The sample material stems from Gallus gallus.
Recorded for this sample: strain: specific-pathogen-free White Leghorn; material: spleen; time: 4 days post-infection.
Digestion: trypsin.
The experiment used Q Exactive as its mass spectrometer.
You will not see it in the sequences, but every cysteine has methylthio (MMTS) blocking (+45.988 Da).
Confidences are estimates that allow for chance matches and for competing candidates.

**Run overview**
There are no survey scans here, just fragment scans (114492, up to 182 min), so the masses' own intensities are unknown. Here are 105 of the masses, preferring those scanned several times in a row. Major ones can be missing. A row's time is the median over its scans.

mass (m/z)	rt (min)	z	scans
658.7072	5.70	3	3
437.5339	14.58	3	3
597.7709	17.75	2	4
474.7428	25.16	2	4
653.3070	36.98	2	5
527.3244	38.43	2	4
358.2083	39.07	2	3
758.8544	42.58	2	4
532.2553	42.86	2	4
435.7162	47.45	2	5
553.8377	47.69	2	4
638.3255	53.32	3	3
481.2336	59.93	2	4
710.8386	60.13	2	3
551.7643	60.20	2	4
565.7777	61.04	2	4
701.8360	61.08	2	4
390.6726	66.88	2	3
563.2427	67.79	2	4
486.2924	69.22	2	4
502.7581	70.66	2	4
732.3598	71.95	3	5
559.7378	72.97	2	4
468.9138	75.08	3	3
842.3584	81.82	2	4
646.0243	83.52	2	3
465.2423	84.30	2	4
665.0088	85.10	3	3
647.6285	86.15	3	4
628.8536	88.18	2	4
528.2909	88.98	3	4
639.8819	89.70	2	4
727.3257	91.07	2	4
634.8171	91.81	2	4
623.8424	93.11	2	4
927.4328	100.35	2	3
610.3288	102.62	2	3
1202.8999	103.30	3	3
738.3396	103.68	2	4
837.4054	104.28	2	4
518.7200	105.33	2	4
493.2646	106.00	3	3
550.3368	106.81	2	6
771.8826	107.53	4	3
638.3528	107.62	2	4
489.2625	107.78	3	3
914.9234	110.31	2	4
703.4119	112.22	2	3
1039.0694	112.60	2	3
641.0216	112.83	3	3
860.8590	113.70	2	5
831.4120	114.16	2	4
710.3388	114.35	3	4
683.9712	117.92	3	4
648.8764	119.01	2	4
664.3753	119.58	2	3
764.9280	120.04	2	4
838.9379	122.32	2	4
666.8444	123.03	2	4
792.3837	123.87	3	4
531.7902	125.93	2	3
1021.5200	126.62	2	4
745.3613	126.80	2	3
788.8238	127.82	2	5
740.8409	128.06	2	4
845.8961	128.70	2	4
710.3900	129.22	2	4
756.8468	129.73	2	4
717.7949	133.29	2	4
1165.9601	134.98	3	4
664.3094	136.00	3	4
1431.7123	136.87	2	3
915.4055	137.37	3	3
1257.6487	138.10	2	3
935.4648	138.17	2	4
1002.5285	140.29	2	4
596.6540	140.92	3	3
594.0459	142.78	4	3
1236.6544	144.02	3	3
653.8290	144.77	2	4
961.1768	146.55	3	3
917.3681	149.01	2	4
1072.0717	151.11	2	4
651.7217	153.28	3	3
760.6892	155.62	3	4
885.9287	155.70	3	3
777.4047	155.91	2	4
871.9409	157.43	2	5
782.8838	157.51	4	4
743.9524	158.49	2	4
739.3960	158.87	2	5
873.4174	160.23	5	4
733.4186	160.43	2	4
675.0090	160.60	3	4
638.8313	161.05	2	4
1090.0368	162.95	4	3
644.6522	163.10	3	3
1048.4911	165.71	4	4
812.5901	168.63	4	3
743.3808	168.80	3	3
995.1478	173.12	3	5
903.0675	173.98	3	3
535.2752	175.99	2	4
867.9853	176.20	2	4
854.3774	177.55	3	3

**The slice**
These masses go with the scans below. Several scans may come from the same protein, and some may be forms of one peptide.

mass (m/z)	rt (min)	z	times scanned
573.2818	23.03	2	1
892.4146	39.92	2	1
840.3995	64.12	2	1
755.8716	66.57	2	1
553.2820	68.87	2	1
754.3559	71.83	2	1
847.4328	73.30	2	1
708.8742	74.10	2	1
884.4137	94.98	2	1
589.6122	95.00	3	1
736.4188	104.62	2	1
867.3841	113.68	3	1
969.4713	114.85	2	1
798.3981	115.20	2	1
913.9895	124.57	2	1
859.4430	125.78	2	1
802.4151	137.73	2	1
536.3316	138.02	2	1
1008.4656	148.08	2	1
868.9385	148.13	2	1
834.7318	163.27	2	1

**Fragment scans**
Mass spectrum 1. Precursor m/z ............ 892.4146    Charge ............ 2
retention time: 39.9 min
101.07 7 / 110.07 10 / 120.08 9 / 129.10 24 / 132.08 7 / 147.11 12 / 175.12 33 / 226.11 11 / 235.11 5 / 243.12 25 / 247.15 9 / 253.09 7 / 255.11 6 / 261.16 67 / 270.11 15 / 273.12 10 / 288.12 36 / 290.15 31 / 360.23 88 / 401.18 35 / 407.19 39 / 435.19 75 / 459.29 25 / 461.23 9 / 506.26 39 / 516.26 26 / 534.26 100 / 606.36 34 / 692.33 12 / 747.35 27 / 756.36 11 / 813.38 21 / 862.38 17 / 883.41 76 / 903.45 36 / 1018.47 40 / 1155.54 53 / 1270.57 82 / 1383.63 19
Fragment matches:
  175.12 y1
  903.45 y7
  1018.47 y8
  1155.54 y9
  1270.57 y10
  692.33 y11^2
  756.36 y12^2
  813.38 y13^2
  273.12 b3
  401.18 b4
  747.35 y12-H2O^2
  255.11 b3-H2O
  883.41 prec-H2O^2
  101.07 immonium Q
  110.07 immonium H
Assignment: ASNQIDHDQEELTQR, probability 99%
Source protein: Utrophin (UTRN, A0A8V0XEV5)

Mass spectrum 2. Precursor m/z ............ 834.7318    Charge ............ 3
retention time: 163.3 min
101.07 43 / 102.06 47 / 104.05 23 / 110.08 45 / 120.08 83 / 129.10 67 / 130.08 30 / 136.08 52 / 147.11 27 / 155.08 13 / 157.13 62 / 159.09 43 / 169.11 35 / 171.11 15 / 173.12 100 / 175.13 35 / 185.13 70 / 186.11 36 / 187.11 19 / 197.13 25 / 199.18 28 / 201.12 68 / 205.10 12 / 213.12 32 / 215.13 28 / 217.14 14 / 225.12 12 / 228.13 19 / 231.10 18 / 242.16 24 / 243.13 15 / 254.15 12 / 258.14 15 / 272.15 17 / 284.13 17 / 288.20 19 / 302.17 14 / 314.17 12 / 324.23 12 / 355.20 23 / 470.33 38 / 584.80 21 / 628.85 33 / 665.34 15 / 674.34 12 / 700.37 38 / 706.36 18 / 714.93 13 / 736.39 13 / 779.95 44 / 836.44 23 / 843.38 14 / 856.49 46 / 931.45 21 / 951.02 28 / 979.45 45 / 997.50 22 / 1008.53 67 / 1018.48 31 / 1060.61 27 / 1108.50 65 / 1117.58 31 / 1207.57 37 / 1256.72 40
Fragment matches:
  147.11 y1
  706.36 y6
  979.45 y9
  1108.50 y10
  1207.57 y11
  302.17 b3
  129.10 y1-H2O
  258.14 y2-H2O
  101.07 immonium Q
  102.06 immonium E
Assignment: SITESCTTLQALVEGSETSLEEK picked at isotope +1, probability 90%
Source protein: Utrophin (UTRN, A0A8V0XEV5)

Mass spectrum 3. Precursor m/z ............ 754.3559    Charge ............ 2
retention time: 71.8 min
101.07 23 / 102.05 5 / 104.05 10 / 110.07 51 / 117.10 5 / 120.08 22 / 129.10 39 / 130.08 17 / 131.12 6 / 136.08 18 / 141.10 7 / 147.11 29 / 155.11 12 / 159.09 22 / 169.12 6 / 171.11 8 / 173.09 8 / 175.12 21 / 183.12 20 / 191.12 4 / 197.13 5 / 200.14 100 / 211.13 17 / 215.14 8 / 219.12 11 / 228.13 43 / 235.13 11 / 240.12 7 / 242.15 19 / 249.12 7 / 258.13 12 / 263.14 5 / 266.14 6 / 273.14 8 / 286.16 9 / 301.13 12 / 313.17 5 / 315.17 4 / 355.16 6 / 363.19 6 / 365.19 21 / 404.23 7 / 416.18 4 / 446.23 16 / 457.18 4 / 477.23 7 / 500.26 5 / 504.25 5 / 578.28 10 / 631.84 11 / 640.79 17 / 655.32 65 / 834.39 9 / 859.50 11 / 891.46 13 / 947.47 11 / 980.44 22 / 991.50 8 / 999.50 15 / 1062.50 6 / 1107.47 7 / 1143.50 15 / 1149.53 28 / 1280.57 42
Fragment matches:
  147.11 y1
  363.19 y3
  477.23 y4
  578.28 y5
  834.39 y7
  947.47 y8
  1062.50 y9
  1149.53 y10
  1280.57 y11
  640.79 y11^2
  228.13 b2
  200.14 a2
  104.05 immonium M
Assignment: NIMSDLQQTNSEK, probability 99%
Source protein: Utrophin (UTRN, A0A8V0XEV5)

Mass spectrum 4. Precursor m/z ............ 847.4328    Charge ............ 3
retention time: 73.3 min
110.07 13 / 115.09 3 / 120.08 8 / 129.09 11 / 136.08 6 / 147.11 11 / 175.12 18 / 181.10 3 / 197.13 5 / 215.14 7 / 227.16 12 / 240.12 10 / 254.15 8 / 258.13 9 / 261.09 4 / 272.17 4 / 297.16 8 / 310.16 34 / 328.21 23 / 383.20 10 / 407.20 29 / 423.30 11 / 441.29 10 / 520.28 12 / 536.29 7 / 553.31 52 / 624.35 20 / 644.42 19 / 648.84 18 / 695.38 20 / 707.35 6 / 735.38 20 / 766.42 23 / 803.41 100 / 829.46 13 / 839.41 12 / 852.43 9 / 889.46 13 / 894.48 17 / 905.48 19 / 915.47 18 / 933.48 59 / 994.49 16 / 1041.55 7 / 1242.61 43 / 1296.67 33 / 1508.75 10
Fragment matches:
  175.12 y1
  272.17 y2
  553.31 y5
  624.35 y6
  695.38 y7
  766.42 y8
  894.48 y9
  1041.55 y10
  1296.67 y13
  648.84 y13^2
  1508.75 y15
  803.41 y16^2
  383.20 b3
  735.38 b7
  933.48 b9
  1242.61 b12
  536.29 y5-NH3
  915.47 b9-H2O
  905.48 a9
  407.20 internal PPDP
  120.08 immonium F
Assignment: RPEPPASPTPPDPGTFQAAAPPSPR picked at isotope +2, probability 99%
Source protein: ADF-H domain-containing protein (LOC107056280, A0A8V0XU93)

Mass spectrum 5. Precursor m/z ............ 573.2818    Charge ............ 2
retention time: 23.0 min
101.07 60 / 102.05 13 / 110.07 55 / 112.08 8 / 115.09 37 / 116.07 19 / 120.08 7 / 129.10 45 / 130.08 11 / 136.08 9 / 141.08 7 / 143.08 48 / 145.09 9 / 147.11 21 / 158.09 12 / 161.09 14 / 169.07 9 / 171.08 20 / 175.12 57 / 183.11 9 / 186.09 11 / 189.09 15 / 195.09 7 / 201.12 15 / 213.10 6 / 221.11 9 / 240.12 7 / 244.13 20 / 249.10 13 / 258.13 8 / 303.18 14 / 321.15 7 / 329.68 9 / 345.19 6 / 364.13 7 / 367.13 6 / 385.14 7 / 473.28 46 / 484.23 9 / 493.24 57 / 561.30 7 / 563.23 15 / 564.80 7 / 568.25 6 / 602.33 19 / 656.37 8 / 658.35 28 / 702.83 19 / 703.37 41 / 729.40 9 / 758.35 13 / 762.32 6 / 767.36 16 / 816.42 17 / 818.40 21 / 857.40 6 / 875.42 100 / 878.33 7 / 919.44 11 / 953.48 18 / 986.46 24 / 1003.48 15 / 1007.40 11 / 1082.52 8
Fragment matches:
  175.12 y1
  473.28 y4
  602.33 y5
  703.37 y6
  818.40 y7
  875.42 y8
  1003.48 y9
  143.08 b2
  158.09 y1-NH3
  986.46 y9-NH3
  493.24 y9-H2O^2
  115.09 a2
Assignment: AAQGDTEGLQR, probability 99%
Source protein: Utrophin (UTRN, A0A8V0XEV5)

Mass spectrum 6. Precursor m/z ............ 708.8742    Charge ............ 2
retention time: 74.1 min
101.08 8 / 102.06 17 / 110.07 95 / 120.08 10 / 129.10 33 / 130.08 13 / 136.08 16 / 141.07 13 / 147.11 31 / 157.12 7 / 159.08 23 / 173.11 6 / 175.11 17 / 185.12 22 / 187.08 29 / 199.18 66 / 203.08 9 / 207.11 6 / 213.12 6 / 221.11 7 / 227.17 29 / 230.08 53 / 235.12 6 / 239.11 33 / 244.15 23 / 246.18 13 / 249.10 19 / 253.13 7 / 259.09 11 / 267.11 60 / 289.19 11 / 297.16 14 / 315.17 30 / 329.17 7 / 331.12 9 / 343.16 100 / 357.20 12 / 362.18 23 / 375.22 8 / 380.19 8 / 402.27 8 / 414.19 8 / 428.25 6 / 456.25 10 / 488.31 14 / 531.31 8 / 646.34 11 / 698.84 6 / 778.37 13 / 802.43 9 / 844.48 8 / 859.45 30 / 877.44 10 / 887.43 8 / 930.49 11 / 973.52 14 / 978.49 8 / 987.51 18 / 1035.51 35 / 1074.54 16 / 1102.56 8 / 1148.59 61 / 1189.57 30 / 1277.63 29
Fragment matches:
  289.19 y3
  402.27 y4
  531.31 y5
  646.34 y6
  802.43 y8
  859.45 y9
  930.49 y10
  987.51 y11
  1074.54 y12
  1189.57 y13
  227.17 b2
  199.18 a2
  102.06 immonium E
Assignment: LLDSGAGGVDELAAK picked at isotope +1, probability 99%
Source protein: ADF-H domain-containing protein (LOC107056280, A0A8V0XU93)

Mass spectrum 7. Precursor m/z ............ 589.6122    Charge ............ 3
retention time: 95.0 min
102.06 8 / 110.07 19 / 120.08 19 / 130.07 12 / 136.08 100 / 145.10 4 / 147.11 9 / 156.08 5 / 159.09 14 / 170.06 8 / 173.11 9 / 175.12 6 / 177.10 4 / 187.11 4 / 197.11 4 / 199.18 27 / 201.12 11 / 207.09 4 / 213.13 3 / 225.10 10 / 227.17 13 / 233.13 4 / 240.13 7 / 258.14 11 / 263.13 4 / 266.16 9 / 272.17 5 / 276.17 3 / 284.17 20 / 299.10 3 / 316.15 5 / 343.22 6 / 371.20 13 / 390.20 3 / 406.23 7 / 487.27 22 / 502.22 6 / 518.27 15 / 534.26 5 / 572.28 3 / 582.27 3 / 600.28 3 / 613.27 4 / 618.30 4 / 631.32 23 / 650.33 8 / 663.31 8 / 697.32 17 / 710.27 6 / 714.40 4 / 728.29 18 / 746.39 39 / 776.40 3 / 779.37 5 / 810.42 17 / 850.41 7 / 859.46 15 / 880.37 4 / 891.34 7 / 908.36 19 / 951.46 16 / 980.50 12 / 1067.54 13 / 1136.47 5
Fragment matches:
  147.11 y1
  284.17 y2
  371.20 y3
  518.27 y4
  746.39 y6
  859.46 y7
  502.22 b4
  908.36 b7
  1136.47 b9
  177.10 y3-H2O^2
  891.34 b7-NH3
  880.37 a7
  102.06 immonium E
  110.07 immonium H
  120.08 immonium F
  136.08 immonium Y
Assignment: KDEEENYLDLFSHK, probability 99%
Source protein: KH domain-containing, RNA-binding, signal transduction-associated protein 1 (KHDRBS1, Q8UUW7)

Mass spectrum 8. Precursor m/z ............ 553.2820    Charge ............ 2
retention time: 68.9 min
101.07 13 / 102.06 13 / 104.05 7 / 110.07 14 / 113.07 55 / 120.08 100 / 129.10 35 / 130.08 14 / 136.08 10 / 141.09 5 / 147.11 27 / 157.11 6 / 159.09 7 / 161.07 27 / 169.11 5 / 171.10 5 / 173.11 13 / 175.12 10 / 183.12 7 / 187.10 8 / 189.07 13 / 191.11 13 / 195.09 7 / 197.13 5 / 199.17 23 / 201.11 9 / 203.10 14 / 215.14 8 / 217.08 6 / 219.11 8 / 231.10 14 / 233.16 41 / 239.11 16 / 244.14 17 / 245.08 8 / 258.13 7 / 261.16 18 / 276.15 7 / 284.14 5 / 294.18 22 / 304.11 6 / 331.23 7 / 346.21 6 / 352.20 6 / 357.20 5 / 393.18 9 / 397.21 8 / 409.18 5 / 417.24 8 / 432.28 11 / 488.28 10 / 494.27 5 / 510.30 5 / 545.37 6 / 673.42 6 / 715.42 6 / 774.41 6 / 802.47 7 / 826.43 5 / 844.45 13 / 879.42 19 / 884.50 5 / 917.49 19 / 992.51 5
Fragment matches:
  147.11 y1
  331.23 y3
  432.28 y4
  545.37 y5
  673.42 y6
  802.47 y7
  917.49 y8
  189.07 b2
  161.07 a2
  102.06 immonium E
  104.05 immonium M
Assignment: GMDEQLTALK, probability 99%
Source protein: Utrophin (UTRN, A0A8V0XEV5)
Likely interfering peptide: FLENLAAAQK (2+, m/z 552.80): b2 261.16, y3 346.21, y4 417.24, y5 488.28, y7 715.42, y8 844.45

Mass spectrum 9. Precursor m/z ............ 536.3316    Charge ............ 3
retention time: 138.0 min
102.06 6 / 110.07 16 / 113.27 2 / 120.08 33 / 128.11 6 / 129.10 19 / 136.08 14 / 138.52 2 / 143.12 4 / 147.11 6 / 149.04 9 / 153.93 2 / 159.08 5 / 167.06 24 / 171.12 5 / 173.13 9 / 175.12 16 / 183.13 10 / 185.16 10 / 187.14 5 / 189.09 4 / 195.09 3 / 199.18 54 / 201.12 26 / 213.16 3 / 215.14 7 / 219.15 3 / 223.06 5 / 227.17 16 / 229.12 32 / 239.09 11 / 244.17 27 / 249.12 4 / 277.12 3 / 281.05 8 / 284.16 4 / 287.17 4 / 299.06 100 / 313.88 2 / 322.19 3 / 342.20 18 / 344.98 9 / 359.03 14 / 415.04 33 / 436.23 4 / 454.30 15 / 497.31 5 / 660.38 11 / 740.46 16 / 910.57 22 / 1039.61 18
Fragment matches:
  147.11 y1
  244.17 y2
  454.30 y4
  740.46 y7
  910.57 y9
  1039.61 y10
  227.17 b2
  342.20 b3
  129.10 y1-H2O
  199.18 a2
  287.17 internal TGK
  102.06 immonium E
Assignment: LLDLLEGLTGKPLPK, probability 99%
Source protein: Utrophin (UTRN, A0A8V0XEV5)

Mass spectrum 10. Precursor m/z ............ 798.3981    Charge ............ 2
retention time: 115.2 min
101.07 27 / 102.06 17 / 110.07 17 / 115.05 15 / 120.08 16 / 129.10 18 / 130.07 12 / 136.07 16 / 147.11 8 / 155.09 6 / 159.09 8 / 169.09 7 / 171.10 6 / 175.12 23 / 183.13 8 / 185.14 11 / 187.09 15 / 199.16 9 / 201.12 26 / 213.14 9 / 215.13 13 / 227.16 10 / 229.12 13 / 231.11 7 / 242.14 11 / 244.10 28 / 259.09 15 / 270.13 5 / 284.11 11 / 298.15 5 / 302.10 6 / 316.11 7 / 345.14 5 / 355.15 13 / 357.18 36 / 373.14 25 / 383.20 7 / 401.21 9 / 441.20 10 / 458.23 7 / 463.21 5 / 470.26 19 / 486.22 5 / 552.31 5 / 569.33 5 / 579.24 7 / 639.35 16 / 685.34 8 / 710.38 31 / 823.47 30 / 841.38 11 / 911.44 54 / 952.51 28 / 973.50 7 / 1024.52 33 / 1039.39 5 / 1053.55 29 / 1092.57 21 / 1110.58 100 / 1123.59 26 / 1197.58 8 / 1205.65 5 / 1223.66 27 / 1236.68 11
Fragment matches:
  175.12 y1
  552.31 y4
  639.35 y5
  710.38 y6
  823.47 y7
  952.51 y8
  1053.55 y9
  1110.58 y10
  1223.66 y11
  373.14 b4
  486.22 b5
  1092.57 y10-H2O
  1205.65 y11-H2O
  345.14 a4
  458.23 a5
  316.11 internal GEE
  102.06 immonium E
  136.07 immonium Y
Assignment: GGEELGTEIASTLYR, probability 99%
Source protein: Ribosomal RNA-processing protein 42 (EXOSC7, A0A8V0Z0X7)
Likely interfering peptide: DLQLVLPEHFPER (2+, m/z 796.93): b2 229.12, b3 357.18, y3 401.21, b4 470.26, b5 569.33, y5 685.34, y7 911.44, y8 1024.52, y9 1123.59, y10 1236.68

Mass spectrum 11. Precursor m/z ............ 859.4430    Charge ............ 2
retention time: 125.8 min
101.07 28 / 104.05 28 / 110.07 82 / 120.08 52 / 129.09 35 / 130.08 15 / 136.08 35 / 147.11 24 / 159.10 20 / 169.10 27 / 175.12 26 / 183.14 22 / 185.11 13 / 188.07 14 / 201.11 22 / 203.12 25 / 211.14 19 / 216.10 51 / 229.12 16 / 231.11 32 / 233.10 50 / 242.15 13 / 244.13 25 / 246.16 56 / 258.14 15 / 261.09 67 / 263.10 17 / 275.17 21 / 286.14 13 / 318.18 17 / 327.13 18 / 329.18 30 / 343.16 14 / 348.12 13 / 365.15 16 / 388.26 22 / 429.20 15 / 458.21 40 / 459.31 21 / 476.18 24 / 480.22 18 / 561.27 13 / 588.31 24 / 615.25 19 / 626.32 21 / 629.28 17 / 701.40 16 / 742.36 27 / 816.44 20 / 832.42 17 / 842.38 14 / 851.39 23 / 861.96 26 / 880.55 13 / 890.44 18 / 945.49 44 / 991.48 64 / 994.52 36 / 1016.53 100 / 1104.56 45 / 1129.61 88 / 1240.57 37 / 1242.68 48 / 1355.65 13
Fragment matches:
  147.11 y1
  275.17 y2
  388.26 y3
  816.44 y7
  945.49 y8
  1016.53 y9
  1129.61 y10
  261.09 b2
  348.12 b3
  476.18 b4
  258.14 y2-NH3
  429.20 internal LAED
  101.07 immonium Q
  104.05 immonium M
Assignment: MESQLLAEDLEALQK, probability 90%
Source protein: Utrophin (UTRN, A0A8V0XEV5)

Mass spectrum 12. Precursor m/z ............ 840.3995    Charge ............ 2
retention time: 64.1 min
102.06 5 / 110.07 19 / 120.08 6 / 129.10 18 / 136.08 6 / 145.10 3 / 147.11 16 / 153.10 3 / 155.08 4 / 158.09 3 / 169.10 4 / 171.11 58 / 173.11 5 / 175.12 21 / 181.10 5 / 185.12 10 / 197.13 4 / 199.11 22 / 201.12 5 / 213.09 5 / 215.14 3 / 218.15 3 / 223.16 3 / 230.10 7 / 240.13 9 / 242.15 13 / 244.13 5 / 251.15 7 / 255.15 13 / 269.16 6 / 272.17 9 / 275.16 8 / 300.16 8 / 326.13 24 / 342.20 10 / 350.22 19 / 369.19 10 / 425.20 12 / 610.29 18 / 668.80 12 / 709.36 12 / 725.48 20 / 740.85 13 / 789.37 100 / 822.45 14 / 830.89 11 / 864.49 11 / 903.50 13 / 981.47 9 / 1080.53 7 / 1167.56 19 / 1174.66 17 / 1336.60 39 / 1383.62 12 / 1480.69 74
Fragment matches:
  175.12 y1
  610.29 y5
  709.36 y6
  822.45 y7
  1080.53 y9
  1167.56 y10
  1383.62 y12
  1480.69 y13
  740.85 y13^2
  789.37 y14^2
  199.11 b2
  158.09 y1-NH3
  181.10 b2-H2O
  171.11 a2
  830.89 prec-H2O^2
  342.20 internal ELV
  102.06 immonium E
  136.08 immonium Y
Assignment: TPPTDSEELVGTNYR picked at isotope +1, probability 99%
Source protein: ADF-H domain-containing protein (LOC107056280, A0A8V0XU93)

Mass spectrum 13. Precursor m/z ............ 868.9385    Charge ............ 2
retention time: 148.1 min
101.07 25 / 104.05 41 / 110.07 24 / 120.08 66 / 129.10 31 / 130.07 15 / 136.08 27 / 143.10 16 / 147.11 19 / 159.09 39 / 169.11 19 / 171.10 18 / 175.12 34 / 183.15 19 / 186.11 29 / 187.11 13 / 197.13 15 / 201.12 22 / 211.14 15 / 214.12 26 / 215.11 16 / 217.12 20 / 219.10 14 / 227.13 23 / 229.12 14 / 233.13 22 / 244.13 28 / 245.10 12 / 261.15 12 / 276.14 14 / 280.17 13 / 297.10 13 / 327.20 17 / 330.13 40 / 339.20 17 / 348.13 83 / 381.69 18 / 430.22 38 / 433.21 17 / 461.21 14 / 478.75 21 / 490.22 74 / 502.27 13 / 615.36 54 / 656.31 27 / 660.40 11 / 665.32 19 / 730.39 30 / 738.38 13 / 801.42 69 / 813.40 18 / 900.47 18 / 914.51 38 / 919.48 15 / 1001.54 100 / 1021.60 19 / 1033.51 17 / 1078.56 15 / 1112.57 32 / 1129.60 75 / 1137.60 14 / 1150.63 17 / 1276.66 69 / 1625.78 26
Fragment matches:
  175.12 y1
  502.27 y4
  615.36 y5
  730.39 y6
  801.42 y7
  914.51 y8
  1001.54 y9
  1129.60 y10
  1276.66 y11
  348.13 b3
  461.21 b4
  1112.57 y10-NH3
  433.21 a4
  214.12 internal NV
  229.12 internal DL
  276.14 internal FQ
  101.07 immonium Q
  104.05 immonium M
  120.08 immonium F
Assignment: MTDLFQSLADLNNVR, probability 99%
Source protein: Utrophin (UTRN, A0A8V0XEV5)

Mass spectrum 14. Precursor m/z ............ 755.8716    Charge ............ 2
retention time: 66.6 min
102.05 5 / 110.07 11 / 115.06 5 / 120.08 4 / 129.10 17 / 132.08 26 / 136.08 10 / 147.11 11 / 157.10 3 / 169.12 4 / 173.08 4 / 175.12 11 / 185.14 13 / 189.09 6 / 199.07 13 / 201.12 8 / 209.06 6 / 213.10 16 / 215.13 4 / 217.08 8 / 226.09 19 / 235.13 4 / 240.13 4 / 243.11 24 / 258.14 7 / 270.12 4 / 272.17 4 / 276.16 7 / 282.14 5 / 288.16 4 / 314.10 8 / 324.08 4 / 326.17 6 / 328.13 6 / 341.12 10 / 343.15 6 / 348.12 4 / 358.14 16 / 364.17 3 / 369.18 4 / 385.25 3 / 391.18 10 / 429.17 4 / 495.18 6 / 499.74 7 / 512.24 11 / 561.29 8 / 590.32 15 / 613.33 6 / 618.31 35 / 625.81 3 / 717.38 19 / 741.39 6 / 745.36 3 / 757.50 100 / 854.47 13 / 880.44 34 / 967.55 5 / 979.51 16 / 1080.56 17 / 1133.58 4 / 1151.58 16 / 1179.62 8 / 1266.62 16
Fragment matches:
  147.11 y1
  613.33 y5
  741.39 y6
  854.47 y7
  967.55 y8
  1179.62 y10
  590.32 y10^2
  217.08 b2
  199.07 b2-H2O
  314.10 b3-H2O
  189.09 a2
  110.07 immonium H
Assignment: DTDPDIIQTHLDK, probability 99%
Source protein: Utrophin (UTRN, A0A8V0XEV5)
Likely interfering peptide: NQDATVYVGGLDEK (2+, m/z 754.86): y2 276.16, b3 358.14, y3 391.18, b4 429.17, y5 561.29, y6 618.31, y7 717.38, y8 880.44, y9 979.51, y10 1080.56, y12 1266.62

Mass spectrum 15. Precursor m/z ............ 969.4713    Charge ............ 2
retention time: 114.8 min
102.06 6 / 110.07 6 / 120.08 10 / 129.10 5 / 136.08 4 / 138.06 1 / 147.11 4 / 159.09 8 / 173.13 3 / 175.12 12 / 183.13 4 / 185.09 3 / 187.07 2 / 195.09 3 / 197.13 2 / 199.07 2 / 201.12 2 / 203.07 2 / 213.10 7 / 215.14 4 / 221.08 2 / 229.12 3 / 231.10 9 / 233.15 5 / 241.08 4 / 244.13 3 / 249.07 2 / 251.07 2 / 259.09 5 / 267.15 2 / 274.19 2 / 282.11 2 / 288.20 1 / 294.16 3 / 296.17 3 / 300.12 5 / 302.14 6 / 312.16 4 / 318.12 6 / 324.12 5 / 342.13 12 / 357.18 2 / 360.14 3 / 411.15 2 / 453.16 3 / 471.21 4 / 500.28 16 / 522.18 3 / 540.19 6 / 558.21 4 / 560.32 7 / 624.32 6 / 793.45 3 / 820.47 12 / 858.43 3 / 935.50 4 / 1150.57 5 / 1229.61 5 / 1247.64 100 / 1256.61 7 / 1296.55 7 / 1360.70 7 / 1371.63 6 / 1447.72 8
Fragment matches:
  175.12 y1
  560.32 y5
  820.47 y7
  935.50 y8
  1150.57 y10
  1247.64 y11
  624.32 y11^2
  1360.70 y12
  259.09 b2
  360.14 b3
  1229.61 y11-H2O
  241.08 b2-H2O
  342.13 b3-H2O
  558.21 b5-H2O
  102.06 a1
  231.10 a2
  173.13 internal SL-CO
  185.09 internal PS
  201.12 internal SL
  120.08 immonium F
Assignment: EETESLPSQDFLGSLQR picked at isotope +2, probability 99%
Source protein: Utrophin (UTRN, A0A8V0XEV5)

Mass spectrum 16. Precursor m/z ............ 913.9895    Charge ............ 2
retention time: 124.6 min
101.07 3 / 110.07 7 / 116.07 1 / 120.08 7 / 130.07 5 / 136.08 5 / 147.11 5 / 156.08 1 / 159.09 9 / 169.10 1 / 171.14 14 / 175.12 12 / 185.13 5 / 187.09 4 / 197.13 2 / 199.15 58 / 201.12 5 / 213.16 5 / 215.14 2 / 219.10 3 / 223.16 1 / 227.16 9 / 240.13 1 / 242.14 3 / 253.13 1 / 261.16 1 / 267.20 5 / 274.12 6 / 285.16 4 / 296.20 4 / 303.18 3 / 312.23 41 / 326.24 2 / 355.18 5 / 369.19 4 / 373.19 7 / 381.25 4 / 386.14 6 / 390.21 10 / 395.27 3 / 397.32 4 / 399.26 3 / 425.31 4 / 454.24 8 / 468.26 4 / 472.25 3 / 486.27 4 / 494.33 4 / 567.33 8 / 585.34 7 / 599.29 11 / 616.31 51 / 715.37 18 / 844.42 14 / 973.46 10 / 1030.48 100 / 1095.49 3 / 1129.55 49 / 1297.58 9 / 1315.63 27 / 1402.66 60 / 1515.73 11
Fragment matches:
  175.12 y1
  303.18 y2
  390.21 y3
  616.31 y5
  715.37 y6
  844.42 y7
  973.46 y8
  1030.48 y9
  1129.55 y10
  1315.63 y11
  1402.66 y12
  1515.73 y13
  199.15 b2
  312.23 b3
  425.31 b4
  373.19 y3-NH3
  494.33 b5-H2O
  397.32 a4
  197.13 internal VP
  213.16 internal VL
  274.12 internal SW
  326.24 internal VLI
  486.27 internal ISWV
  101.07 immonium Q
Assignment: VVLISWVGEEVPESQR, probability 99%
Source protein: ADF-H domain-containing protein (LOC107056280, A0A8V0XU93)

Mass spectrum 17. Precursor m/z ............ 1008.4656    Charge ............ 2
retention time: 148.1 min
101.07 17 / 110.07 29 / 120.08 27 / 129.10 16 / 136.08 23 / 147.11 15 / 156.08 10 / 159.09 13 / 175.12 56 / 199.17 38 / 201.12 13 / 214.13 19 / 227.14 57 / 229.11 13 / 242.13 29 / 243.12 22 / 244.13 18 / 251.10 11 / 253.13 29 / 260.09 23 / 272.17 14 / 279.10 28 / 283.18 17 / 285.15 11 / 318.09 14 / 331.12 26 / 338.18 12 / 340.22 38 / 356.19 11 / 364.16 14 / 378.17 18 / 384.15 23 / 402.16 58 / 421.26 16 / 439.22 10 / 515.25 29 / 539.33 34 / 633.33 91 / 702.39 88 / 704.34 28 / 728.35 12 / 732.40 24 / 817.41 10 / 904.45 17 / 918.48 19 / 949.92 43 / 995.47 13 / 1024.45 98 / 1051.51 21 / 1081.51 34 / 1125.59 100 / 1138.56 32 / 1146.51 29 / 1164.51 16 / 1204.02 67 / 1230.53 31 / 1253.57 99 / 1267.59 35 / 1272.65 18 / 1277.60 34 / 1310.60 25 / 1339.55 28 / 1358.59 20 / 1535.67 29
Fragment matches: none made
Assignment: no peptide assigned

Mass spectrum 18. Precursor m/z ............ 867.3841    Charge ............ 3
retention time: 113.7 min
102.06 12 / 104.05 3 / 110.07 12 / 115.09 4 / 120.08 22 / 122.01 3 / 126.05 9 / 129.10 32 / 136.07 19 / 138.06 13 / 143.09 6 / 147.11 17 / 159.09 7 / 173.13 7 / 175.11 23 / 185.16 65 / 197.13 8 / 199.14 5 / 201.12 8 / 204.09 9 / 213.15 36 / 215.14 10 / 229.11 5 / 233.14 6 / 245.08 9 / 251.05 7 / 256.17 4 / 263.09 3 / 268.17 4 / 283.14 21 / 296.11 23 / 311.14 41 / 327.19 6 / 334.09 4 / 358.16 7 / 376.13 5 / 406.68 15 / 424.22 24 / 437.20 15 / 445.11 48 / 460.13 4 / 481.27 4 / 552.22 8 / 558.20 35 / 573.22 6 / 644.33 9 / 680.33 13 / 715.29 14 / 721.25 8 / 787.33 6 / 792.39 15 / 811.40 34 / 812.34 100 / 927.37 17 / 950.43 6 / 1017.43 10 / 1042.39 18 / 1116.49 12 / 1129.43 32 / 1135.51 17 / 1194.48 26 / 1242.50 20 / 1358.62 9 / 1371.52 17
Fragment matches:
  437.20 y3
  552.22 y4
  715.29 y5
  812.34 y6
  406.68 y6^2
  927.37 y7
  1042.39 y8
  1129.43 y9
  1242.50 y10
  1371.52 y11
  1194.48 y20^2
  1116.49 b10
  1358.62 b12
  185.16 a2
  358.16 internal LED
  102.06 immonium E
  136.07 immonium Y
Assignment: VLEDEEGSKEIELSDDPYDCIR, probability 90%
Source protein: Ribosomal RNA-processing protein 42 (EXOSC7, A0A8V0Z0X7)

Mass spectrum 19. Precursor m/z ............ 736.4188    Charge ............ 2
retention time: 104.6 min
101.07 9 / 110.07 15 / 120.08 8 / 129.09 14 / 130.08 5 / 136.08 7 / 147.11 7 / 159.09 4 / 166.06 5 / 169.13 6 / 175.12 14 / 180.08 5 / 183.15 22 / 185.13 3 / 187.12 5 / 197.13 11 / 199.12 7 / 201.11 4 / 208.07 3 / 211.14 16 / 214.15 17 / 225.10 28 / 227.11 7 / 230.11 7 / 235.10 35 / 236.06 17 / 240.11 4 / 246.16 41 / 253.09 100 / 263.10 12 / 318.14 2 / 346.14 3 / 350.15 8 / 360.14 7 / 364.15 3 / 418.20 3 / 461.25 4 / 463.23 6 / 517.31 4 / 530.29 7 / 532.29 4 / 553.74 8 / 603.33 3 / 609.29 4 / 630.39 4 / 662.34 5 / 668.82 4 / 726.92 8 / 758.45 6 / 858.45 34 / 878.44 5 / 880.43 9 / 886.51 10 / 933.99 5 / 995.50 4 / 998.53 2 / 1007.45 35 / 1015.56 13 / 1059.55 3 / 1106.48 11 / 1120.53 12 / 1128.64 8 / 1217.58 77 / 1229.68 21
Fragment matches:
  175.12 y1
  517.31 y4
  630.39 y5
  758.45 y6
  886.51 y7
  1015.56 y8
  1128.64 y9
  1229.68 y10
  998.53 y8-NH3
  214.15 a2
  726.92 prec-H2O^2
Assignment: QITLEQQLQTLR picked at isotope +1, probability 90%
Source protein: Utrophin (UTRN, A0A8V0XEV5)

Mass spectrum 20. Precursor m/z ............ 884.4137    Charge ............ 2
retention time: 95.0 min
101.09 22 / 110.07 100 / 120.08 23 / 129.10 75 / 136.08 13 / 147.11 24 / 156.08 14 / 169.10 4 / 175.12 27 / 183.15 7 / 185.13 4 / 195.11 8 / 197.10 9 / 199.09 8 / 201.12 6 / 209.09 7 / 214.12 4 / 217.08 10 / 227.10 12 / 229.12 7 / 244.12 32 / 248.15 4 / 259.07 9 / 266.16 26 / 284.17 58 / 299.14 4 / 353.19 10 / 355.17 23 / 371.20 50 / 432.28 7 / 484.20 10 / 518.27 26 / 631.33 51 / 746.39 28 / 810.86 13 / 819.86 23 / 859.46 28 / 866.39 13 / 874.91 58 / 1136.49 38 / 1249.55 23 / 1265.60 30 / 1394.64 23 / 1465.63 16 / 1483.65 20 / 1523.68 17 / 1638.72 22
Fragment matches:
  147.11 y1
  284.17 y2
  371.20 y3
  518.27 y4
  746.39 y6
  859.46 y7
  1265.60 y10
  1394.64 y11
  1523.68 y12
  1638.72 y13
  819.86 y13^2
  1136.49 b9
  1249.55 b10
  1483.65 b12
  810.86 b13^2
  129.10 y1-H2O
  266.16 y2-H2O
  353.19 y3-H2O
  227.10 b2-NH3
  484.20 b4-H2O
  1465.63 b12-H2O
  874.91 prec-H2O^2
  201.12 internal LD-CO
  229.12 internal LD
  110.07 immonium H
  120.08 immonium F
  136.08 immonium Y
Assignment: KDEEENYLDLFSHK picked at isotope +1, probability 99%
Source protein: KH domain-containing, RNA-binding, signal transduction-associated protein 1 (KHDRBS1, Q8UUW7)

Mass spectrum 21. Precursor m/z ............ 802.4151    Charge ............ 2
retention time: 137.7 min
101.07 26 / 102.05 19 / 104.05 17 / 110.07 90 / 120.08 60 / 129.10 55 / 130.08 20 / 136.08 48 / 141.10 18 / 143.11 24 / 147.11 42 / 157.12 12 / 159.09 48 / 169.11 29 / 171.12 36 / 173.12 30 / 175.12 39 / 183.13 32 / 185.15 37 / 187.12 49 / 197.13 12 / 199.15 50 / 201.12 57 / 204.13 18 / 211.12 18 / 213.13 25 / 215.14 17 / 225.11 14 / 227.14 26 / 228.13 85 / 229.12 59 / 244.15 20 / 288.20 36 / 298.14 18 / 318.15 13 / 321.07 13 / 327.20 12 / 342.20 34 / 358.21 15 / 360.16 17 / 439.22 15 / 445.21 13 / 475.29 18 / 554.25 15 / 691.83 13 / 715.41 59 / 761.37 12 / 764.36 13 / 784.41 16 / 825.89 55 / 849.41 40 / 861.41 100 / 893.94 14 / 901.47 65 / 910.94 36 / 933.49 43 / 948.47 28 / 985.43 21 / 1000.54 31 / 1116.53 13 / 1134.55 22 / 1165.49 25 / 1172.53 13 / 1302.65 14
Fragment matches:
  475.29 y4
  933.49 y8
  228.13 b2
  327.20 b3
  129.10 y1-H2O
  439.22 b4-NH3
  554.25 b5-NH3
  102.05 immonium E
Assignment: LNVEDVPCIVTLNK picked at isotope +1, probability 70%
Source protein: Ribosomal RNA-processing protein 42 (EXOSC7, A0A8V0Z0X7), if the peptide is right

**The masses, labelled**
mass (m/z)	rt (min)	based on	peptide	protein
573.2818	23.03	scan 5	AAQGDTEGLQR	UTRN
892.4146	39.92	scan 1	ASNQIDHDQEELTQR	UTRN
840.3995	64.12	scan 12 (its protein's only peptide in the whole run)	TPPTDSEELVGTNYR picked at isotope +1	ADF-H domain-containing protein (A0A8V0XU93) (rests on one peptide)
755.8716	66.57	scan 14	DTDPDIIQTHLDK	UTRN
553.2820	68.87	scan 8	GMDEQLTALK	UTRN
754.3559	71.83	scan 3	NIMSDLQQTNSEK	UTRN
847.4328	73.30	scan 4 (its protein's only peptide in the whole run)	RPEPPASPTPPDPGTFQAAAPPSPR picked at isotope +2	ADF-H domain-containing protein (A0A8V0XU93) (rests on one peptide)
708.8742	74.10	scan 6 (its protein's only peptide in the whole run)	LLDSGAGGVDELAAK picked at isotope +1	ADF-H domain-containing protein (A0A8V0XU93) (rests on one peptide)
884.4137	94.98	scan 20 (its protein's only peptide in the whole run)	KDEEENYLDLFSHK picked at isotope +1	KHDRBS1 (rests on one peptide)
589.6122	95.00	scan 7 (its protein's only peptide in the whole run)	KDEEENYLDLFSHK	KHDRBS1 (rests on one peptide)
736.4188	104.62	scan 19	QITLEQQLQTLR picked at isotope +1	UTRN
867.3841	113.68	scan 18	VLEDEEGSKEIELSDDPYDCIR	EXOSC7
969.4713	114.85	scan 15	EETESLPSQDFLGSLQR picked at isotope +2	UTRN
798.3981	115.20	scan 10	GGEELGTEIASTLYR	EXOSC7
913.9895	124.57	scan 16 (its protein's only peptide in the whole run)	VVLISWVGEEVPESQR	ADF-H domain-containing protein (A0A8V0XU93) (rests on one peptide)
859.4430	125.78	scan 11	MESQLLAEDLEALQK	UTRN
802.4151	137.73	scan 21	LNVEDVPCIVTLNK picked at isotope +1 (uncertain)	EXOSC7, if the peptide is right
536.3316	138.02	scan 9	LLDLLEGLTGKPLPK	UTRN
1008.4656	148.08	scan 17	no label	-
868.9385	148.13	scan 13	MTDLFQSLADLNNVR	UTRN
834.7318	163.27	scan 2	SITESCTTLQALVEGSETSLEEK picked at isotope +1	UTRN

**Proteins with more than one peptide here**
- Scans 1, 2, 3, 5, 8, 9, 11, 13, 14, 15 and 19: 11 peptides of Utrophin (UTRN, A0A8V0XEV5). These scans cover residues 66-80, 142-154, 445-459, 607-621, 900-916, 1041-1051, 1326-1337, 1462-1474, 1510-1519, 1600-1622 and 2890-2904 of its 3476 residues.
- Scans 4, 6, 12 and 16: 4 peptides of ADF-H domain-containing protein (LOC107056280, A0A8V0XU93). These scans cover residues 42-56, 79-94, 146-160 and 341-365 of its 638 residues.
- Scans 10 and 18: 2 peptides of Ribosomal RNA-processing protein 42 (EXOSC7, A0A8V0Z0X7). These scans cover residues 97-111 and 213-234 of its 334 residues. Scan 21 may belong here too.